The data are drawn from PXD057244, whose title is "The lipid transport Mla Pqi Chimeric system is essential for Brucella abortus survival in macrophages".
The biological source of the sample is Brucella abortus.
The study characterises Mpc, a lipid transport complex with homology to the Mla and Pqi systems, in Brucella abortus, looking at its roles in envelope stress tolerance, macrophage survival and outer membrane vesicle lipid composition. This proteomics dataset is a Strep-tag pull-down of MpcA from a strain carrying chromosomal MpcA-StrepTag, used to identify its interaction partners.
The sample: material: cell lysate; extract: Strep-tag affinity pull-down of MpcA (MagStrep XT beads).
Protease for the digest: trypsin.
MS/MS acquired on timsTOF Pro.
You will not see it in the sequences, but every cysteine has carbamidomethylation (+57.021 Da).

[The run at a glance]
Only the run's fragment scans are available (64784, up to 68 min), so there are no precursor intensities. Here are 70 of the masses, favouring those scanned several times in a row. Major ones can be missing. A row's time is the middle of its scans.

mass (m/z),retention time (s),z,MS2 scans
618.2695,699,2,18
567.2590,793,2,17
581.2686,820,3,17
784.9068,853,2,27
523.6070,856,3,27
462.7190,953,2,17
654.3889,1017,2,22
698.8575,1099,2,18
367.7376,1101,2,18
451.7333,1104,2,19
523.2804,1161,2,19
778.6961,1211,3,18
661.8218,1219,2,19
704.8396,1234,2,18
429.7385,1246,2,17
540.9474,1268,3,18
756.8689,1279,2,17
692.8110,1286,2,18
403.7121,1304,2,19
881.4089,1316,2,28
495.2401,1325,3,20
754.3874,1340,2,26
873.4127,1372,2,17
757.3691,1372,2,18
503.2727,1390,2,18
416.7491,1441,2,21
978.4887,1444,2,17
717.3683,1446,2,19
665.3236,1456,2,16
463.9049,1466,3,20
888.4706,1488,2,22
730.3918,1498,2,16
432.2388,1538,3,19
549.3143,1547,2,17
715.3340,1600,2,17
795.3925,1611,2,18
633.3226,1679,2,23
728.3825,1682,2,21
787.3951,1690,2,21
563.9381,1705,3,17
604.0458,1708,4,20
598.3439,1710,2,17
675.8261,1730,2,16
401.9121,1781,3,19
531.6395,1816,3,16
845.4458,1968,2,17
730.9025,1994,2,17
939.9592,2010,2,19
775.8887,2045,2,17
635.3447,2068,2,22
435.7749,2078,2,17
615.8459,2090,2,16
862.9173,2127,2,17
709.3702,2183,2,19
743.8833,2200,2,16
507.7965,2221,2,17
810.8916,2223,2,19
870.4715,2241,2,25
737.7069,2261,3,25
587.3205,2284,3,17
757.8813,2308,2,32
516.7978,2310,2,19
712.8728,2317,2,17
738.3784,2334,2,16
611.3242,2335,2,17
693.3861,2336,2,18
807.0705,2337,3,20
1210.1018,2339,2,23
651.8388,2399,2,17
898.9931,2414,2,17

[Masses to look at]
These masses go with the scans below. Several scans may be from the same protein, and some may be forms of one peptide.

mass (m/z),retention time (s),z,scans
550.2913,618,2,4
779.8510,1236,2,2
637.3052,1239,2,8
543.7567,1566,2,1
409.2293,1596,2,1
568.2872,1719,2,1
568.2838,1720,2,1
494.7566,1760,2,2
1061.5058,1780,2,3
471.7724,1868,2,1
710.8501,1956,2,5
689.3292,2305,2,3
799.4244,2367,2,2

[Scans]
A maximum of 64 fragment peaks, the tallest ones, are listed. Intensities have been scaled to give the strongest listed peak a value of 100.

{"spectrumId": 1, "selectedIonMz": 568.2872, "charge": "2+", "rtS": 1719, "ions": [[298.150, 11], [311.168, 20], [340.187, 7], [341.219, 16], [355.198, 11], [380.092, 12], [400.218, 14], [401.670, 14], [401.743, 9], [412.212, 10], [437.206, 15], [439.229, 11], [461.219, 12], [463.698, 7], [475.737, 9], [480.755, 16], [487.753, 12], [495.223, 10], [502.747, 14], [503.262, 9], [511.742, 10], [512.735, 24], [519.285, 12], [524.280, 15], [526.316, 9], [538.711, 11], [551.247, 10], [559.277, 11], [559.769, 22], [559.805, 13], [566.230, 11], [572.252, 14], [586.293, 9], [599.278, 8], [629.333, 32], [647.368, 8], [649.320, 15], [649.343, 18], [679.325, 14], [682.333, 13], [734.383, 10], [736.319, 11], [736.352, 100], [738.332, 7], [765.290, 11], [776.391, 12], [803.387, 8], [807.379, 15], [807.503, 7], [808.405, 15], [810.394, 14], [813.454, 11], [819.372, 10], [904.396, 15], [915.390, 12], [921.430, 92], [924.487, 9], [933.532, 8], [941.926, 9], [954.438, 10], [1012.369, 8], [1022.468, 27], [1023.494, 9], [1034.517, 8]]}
Candidate: ITNAGLEMMR
Confidence in the match: almost certain
Protein: DNA-binding transcriptional regulator NtrC (ntrC, Q57D21)
Interpreted peaks: 311.168: b3-H2O; 400.218: b4; 437.206: y3; 439.229: b5-H2O; 461.219: y8²⁺; 511.742: y9²⁺; 559.277: p-H2O²⁺; 559.769: p-NH3²⁺; 679.325: y5; 682.333: b7-NH3; 736.352: y6; 807.379: y7; 904.396: y8-NH3; 921.430: y8; 1022.468: y9

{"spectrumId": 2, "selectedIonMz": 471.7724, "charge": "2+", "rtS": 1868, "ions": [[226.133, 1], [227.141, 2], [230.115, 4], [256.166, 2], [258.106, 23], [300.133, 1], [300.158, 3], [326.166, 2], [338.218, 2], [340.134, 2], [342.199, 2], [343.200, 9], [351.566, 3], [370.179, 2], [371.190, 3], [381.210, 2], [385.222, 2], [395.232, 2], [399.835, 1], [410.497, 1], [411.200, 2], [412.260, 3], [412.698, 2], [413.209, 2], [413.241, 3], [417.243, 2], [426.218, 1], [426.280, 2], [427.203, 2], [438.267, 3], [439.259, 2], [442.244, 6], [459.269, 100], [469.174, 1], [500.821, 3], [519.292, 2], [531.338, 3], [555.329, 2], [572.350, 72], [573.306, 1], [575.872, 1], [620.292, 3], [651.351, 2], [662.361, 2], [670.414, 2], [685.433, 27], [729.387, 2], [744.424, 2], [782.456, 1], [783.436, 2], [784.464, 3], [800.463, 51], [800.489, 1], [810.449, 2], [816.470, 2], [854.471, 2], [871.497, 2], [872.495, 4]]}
Candidate: AADLLGLNR
Confidence in the match: almost certain
Protein: DNA-binding transcriptional regulator NtrC (ntrC, Q57D21)
Interpreted peaks: 230.115: a3; 258.106: b3; 342.199: int(DLL); 371.190: b4; 385.222: y3-NH3; 413.241: int(ADLL); 442.244: y4-NH3; 459.269: y4; 555.329: y5-NH3; 572.350: y5; 685.433: y6; 782.456: y7-H2O; 783.436: y7-NH3; 800.463: y7; 854.471: y8-NH3; 871.497: y8

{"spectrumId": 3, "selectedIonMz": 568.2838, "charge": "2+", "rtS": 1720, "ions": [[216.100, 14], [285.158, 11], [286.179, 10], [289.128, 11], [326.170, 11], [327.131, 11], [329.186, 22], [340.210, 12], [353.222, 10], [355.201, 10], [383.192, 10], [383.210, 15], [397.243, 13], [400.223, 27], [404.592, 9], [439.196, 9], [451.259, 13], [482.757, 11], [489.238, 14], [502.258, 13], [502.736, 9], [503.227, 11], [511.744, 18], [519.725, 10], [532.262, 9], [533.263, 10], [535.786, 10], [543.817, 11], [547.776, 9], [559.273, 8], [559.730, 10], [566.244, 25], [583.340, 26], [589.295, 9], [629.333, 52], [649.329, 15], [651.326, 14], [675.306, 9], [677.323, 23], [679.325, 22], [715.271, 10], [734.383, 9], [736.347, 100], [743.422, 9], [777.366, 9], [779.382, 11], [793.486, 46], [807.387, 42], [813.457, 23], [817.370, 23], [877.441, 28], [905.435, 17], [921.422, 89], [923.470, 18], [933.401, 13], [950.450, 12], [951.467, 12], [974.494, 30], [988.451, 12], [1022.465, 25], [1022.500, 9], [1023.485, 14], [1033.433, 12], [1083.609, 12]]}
Same precursor as scan 1 and at about the same time. The peaks in common include scan 1's b4, y5, y6, y7, y8, y9 and y9²⁺.
Candidate: ITNAGLEMMR
Confidence in the match: almost certain
Protein: DNA-binding transcriptional regulator NtrC (ntrC, Q57D21)
Interpreted peaks: 289.128: y2-NH3; 329.186: b3; 383.192: b4-NH3; 400.223: b4; 502.736: y9-H2O²⁺; 503.227: y9-NH3²⁺; 511.744: y9²⁺; 559.273: p-H2O²⁺; 566.244: y4; 679.325: y5; 736.347: y6; 807.387: y7; 921.422: y8; 1022.465: y9

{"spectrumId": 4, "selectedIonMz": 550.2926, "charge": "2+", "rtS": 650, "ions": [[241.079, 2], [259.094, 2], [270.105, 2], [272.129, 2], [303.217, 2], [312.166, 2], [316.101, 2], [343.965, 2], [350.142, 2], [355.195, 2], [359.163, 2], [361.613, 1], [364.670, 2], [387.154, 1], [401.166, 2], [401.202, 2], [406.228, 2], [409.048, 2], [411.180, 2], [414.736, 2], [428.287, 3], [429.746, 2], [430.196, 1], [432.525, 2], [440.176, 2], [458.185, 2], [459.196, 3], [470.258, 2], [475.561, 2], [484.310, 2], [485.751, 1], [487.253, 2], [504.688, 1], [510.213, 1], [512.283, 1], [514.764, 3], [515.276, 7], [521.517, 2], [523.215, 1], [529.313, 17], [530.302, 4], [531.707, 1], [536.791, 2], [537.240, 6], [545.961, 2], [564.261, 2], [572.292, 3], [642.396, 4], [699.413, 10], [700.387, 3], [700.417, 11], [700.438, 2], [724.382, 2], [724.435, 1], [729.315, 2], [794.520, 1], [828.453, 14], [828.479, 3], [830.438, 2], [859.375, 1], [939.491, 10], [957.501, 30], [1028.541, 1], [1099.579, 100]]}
Candidate: AAEEGLPEKR
Confidence in the match: almost certain
Protein: DNA-binding transcriptional regulator NtrC (ntrC, Q57D21)
Interpreted peaks: 272.129: b3; 303.217: y2; 387.154: int(AEEG); 401.166: b4; 414.736: y7²⁺; 430.196: a5; 440.176: b5-H2O; 458.185: b5; 512.283: y4-NH3; 514.764: y9²⁺; 529.313: y4; 642.396: y5; 699.413: y6; 828.453: y7; 939.491: y8-H2O; 957.501: y8; 1028.541: y9; 1099.579: p

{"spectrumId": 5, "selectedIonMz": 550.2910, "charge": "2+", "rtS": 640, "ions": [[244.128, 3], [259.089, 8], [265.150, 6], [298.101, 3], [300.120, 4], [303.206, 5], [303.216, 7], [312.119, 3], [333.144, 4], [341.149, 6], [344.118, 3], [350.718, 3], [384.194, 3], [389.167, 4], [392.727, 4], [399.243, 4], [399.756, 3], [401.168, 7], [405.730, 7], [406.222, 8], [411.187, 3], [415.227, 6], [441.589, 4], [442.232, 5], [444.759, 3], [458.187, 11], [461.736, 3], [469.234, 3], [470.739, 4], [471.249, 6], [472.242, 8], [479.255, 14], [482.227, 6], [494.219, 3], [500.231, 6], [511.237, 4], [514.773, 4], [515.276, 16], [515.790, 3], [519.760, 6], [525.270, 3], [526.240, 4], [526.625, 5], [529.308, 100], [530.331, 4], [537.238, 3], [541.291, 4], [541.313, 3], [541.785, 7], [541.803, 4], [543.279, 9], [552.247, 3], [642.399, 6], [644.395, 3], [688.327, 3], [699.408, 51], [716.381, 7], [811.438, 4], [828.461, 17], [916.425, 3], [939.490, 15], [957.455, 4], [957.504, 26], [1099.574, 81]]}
The same precursor as scan 4 and at about the same time. Shared peaks include scan 4's b5, y2, y4, y5, y6, y7, y8 and y9²⁺.
Candidate: AAEEGLPEKR
Confidence in the match: almost certain
Protein: DNA-binding transcriptional regulator NtrC (ntrC, Q57D21)
Interpreted peaks: 244.128: a3; 303.216: y2; 401.168: b4; 405.730: y7-H2O²⁺; 406.222: y7-NH3²⁺; 415.227: y3-NH3; 458.187: b5; 470.739: y8-NH3²⁺; 479.255: y8²⁺; 514.773: y9²⁺; 529.308: y4; 541.291: p-H2O²⁺; 541.785: p-NH3²⁺; 642.399: y5; 699.408: y6; 811.438: y7-NH3; 828.461: y7; 939.490: y8-H2O; 957.504: y8; 1099.574: p

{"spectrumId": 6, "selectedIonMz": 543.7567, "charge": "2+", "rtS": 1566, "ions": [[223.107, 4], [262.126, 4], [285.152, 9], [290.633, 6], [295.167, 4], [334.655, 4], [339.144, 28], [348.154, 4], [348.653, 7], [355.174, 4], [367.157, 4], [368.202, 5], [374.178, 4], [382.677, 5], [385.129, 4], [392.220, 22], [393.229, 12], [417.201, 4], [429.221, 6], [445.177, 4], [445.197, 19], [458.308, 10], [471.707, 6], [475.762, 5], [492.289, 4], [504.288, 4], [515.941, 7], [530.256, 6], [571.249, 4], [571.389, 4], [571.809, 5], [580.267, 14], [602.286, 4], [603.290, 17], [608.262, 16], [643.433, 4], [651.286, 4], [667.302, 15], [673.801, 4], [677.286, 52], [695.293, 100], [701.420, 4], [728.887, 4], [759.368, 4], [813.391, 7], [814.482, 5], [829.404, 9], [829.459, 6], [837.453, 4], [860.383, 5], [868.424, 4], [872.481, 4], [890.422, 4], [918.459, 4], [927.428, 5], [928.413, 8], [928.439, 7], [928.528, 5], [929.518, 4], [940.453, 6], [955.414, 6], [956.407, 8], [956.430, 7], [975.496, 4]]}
Candidate: RQCYSPYL
Confidence in the match: almost certain
Protein: Lectin-like protein BA14k (BruAb1_0183, Q57FJ0)
Interpreted peaks: 295.167: y2; 339.144: b5-H2O²⁺; 348.154: b5²⁺; 392.220: y3; 417.201: a3; 445.197: b3; 580.267: a4; 608.262: b4; 667.302: a5; 677.286: b5-H2O; 695.293: b5; 955.414: b7

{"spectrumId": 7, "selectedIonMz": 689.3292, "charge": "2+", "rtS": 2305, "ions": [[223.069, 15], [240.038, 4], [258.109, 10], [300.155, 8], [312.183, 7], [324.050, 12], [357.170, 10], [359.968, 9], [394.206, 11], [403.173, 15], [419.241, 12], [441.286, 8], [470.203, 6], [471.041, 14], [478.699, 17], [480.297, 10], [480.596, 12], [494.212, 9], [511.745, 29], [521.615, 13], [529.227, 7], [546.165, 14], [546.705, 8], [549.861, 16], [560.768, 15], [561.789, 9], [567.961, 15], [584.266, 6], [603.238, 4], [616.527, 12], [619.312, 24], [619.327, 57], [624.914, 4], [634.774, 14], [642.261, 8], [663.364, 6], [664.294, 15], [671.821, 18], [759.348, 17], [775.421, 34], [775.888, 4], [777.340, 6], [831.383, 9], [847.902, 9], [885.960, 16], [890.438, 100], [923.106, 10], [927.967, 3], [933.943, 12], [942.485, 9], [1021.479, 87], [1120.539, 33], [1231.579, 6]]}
Candidate: EQVMDGVAEMIR
Confidence in the match: almost certain
Protein: Urease subunit gamma 1 (ureA1, P0C121)
Interpreted peaks: 258.109: b2; 300.155: int(VAE); 357.170: b3; 419.241: y3; 470.203: b4-H2O; 560.768: y10²⁺; 603.238: b5; 619.327: y5; 642.261: b6-H2O; 759.348: b7; 775.421: y7; 890.438: y8; 1021.479: y9; 1120.539: y10; 1231.579: y11-NH3

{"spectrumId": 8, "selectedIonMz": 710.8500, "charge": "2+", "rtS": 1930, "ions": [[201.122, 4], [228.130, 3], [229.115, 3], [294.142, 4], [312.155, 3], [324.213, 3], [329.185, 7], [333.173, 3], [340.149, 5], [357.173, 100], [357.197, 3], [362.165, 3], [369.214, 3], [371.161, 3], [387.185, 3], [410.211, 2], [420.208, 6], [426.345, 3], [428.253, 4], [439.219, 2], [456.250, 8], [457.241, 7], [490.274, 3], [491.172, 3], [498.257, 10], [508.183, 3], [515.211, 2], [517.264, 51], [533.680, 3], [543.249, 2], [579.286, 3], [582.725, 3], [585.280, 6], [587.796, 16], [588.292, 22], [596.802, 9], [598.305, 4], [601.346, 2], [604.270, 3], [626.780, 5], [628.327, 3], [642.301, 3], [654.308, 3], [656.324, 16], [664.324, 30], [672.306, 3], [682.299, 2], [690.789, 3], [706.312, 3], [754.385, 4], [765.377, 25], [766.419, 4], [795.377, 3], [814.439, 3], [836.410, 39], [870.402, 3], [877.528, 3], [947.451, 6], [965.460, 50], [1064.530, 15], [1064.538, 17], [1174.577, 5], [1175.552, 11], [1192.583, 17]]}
Candidate: DIQVEATFPDGTK
Confidence in the match: almost certain
Protein: Urease subunit gamma 1 (ureA1, P0C121)
Interpreted peaks: 201.122: a2; 229.115: b2; 329.185: a3; 340.149: b3-NH3; 357.173: b3; 420.208: y4; 428.253: a4; 439.219: b4-NH3; 456.250: b4; 517.264: y5; 585.280: b5; 587.796: y11-H2O²⁺; 588.292: y11-NH3²⁺; 596.802: y11²⁺; 628.327: a6; 656.324: b6; 664.324: y6; 765.377: y7; 836.410: y8; 947.451: y9-H2O; 965.460: y9; 1064.530: y10; 1174.577: y11-H2O; 1175.552: y11-NH3; 1192.583: y11

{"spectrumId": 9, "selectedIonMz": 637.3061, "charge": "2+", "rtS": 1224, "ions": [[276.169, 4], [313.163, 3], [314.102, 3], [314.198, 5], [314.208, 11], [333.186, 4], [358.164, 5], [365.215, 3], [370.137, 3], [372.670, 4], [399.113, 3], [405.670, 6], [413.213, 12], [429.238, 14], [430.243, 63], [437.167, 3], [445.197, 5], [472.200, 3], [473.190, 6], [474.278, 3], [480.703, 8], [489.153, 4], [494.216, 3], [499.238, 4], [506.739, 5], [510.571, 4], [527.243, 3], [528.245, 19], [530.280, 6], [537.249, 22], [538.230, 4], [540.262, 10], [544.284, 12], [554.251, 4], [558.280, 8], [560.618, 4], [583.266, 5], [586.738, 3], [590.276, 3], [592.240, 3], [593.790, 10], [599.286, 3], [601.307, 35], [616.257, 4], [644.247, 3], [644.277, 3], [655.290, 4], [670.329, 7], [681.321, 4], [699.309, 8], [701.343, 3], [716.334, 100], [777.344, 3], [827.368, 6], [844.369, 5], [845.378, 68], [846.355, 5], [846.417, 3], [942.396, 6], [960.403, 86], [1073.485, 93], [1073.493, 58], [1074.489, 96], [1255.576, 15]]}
Candidate: unidentified

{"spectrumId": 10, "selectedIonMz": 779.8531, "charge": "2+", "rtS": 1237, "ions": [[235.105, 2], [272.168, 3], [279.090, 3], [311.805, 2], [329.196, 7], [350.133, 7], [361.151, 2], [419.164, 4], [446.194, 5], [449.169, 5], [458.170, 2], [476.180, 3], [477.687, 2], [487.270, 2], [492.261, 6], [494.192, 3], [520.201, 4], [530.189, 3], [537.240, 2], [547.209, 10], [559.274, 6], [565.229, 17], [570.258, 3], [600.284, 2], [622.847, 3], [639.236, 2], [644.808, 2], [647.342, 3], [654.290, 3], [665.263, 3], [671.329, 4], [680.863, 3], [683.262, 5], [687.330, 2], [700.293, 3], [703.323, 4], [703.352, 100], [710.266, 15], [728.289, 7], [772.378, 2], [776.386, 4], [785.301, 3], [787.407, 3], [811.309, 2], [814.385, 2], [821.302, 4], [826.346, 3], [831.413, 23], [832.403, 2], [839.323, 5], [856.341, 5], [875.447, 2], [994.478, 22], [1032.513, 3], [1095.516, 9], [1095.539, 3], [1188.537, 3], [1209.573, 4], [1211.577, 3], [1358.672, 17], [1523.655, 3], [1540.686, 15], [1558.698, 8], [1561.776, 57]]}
Candidate: AYDNTYQPNYGPR
Confidence in the match: almost certain
Protein: Lectin-like protein BA14k (BruAb1_0183, Q57FJ0)
Interpreted peaks: 235.105: b2; 272.168: y2; 329.196: y3; 350.133: b3; 492.261: y4; 494.192: int(YDNT); 547.209: b5-H2O; 565.229: b5; 654.290: y11-NH3²⁺; 700.293: a6; 703.352: y6; 710.266: b6-H2O; 728.289: b6; 814.385: y7-NH3; 831.413: y7; 839.323: b7-NH3; 856.341: b7; 994.478: y8; 1095.516: y9; 1209.573: y10; 1558.698: p

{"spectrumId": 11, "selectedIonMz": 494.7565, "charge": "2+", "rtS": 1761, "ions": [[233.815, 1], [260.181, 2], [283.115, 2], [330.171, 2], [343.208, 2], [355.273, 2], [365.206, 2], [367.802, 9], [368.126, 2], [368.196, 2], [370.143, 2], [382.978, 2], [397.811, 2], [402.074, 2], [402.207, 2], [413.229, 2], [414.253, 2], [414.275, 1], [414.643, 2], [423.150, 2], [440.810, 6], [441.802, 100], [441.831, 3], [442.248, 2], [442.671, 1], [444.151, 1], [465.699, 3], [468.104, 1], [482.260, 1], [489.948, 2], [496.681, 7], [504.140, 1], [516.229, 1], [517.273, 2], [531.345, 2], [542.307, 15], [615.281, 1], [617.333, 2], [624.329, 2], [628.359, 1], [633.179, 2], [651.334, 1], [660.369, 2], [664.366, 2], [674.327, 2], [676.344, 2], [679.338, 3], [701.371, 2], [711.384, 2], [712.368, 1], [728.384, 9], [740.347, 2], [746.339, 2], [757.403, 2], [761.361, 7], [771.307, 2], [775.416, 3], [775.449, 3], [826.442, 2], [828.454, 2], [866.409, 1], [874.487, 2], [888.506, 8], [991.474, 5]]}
Candidate: YPWPGNVR
Confidence in the match: highly likely
Protein: DNA-binding transcriptional regulator NtrC (ntrC, Q57D21)
Interpreted peaks: 413.229: y7²⁺; 542.307: y5; 728.384: y6

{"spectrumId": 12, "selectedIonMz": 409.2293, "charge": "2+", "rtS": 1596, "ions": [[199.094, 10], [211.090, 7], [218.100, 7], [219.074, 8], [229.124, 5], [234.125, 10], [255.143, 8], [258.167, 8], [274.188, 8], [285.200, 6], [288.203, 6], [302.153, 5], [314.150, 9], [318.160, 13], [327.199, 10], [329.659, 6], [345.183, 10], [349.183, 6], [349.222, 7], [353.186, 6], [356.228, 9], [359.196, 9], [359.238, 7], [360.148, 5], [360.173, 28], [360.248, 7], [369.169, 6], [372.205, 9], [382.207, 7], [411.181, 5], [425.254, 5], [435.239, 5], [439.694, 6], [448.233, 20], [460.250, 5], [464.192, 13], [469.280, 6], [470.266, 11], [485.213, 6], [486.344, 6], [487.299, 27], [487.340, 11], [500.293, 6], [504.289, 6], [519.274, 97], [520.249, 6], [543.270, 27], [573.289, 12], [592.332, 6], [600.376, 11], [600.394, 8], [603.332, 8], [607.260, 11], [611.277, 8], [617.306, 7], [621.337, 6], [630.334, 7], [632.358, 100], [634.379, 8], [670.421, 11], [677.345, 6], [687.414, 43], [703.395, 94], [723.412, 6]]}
Candidate: unassigned

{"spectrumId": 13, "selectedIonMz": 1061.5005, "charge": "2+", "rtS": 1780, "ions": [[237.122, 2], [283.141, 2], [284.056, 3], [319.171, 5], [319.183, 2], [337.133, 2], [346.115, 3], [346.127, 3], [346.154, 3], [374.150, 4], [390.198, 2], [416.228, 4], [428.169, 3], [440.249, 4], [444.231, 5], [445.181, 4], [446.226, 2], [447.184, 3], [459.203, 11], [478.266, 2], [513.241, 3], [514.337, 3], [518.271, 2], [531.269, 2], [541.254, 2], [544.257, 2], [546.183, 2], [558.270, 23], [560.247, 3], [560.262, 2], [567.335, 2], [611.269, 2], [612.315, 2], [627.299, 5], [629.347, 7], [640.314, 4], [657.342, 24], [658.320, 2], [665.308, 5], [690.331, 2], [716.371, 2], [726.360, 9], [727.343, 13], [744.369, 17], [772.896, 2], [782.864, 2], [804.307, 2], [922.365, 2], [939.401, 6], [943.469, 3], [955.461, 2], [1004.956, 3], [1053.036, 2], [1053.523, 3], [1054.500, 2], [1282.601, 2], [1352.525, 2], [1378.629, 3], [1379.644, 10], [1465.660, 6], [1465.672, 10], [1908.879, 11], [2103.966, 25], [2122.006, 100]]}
Candidate: VNCALVSPTQLNCTSSAGSR
Confidence in the match: highly likely
Protein: Outer membrane lipoprotein omp10 (omp10, P0A3P0)
Interpreted peaks: 319.171: y3; 346.115: int(NCA); 346.154: a3; 374.150: b3; 440.249: int(PTQL); 445.181: b4; 459.203: int(NCAL); 541.254: b5-NH3; 558.270: b5; 640.314: b6-NH3; 657.342: b6; 716.371: a7; 726.360: b7-H2O; 727.343: b7-NH3; 744.369: b7; 782.864: y15²⁺; 922.365: y9-NH3; 939.401: y9; 1053.523: b10-NH3; 1378.629: y13; 1465.672: y14; 1908.879: y18; 2122.006: p

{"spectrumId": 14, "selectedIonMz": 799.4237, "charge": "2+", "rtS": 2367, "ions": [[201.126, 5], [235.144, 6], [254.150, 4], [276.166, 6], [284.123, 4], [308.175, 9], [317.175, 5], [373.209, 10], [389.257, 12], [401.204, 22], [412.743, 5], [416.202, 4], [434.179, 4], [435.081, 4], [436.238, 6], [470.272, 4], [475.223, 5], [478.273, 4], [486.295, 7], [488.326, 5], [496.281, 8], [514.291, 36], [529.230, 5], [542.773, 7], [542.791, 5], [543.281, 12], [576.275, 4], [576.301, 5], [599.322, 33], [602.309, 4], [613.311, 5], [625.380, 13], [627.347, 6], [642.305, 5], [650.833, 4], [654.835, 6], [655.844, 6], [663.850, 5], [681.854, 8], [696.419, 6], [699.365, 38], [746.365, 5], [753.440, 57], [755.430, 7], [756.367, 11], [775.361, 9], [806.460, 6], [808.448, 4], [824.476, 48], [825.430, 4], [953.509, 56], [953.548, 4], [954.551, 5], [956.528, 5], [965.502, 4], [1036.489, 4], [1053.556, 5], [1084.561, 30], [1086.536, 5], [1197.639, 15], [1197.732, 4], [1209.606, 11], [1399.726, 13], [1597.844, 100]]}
Candidate: TVAELMEAGAHVITR
Confidence in the match: almost certain
Protein: Urease subunit gamma 1 (ureA1, P0C121)
Interpreted peaks: 201.126: b2; 254.150: b3-H2O; 276.166: y2; 308.175: int(AHV); 373.209: a4; 389.257: y3; 401.204: b4; 412.743: y8²⁺; 486.295: a5; 488.326: y4; 496.281: b5-H2O; 514.291: b5; 542.791: y10²⁺; 599.322: y11²⁺; 625.380: y5; 654.835: y12-H2O²⁺; 663.850: y12²⁺; 696.419: y6; 699.365: y13²⁺; 753.440: y7; 756.367: b7-H2O; 806.460: y8-H2O; 824.476: y8; 953.509: y9; 1084.561: y10; 1197.639: y11; 1209.606: b12; 1597.844: p

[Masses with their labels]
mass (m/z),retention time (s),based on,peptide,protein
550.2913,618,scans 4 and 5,AAEEGLPEKR,ntrC
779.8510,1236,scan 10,AYDNTYQPNYGPR,Lectin-like protein BA14k (Q57FJ0)
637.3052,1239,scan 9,unlabelled,-
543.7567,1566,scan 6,RQCYSPYL,Lectin-like protein BA14k (Q57FJ0)
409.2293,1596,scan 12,unlabelled,-
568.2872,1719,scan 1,ITNAGLEMMR,ntrC
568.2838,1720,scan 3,ITNAGLEMMR,ntrC
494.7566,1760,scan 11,YPWPGNVR,ntrC
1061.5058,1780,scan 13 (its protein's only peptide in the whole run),VNCALVSPTQLNCTSSAGSR,omp10 (rests on one peptide)
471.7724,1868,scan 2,AADLLGLNR,ntrC
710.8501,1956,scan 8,DIQVEATFPDGTK,ureA1
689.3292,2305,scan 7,EQVMDGVAEMIR,ureA1
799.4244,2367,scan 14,TVAELMEAGAHVITR,ureA1

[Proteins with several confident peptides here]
- Scans 1, 2, 3, 4, 5 and 11: 4 peptides of DNA-binding transcriptional regulator NtrC (ntrC, Q57D21). These scans cover residues 333-352, 354-361 and 461-469 of its 491 residues.
- Scans 6 and 10: 2 peptides of Lectin-like protein BA14k (BruAb1_0183, Q57FJ0). These scans cover residues 109-129 of its 129 residues.
- Scans 7, 8 and 14: 3 peptides of Urease subunit gamma 1 (ureA1, P0C121). These scans cover residues 52-91 of its 100 residues.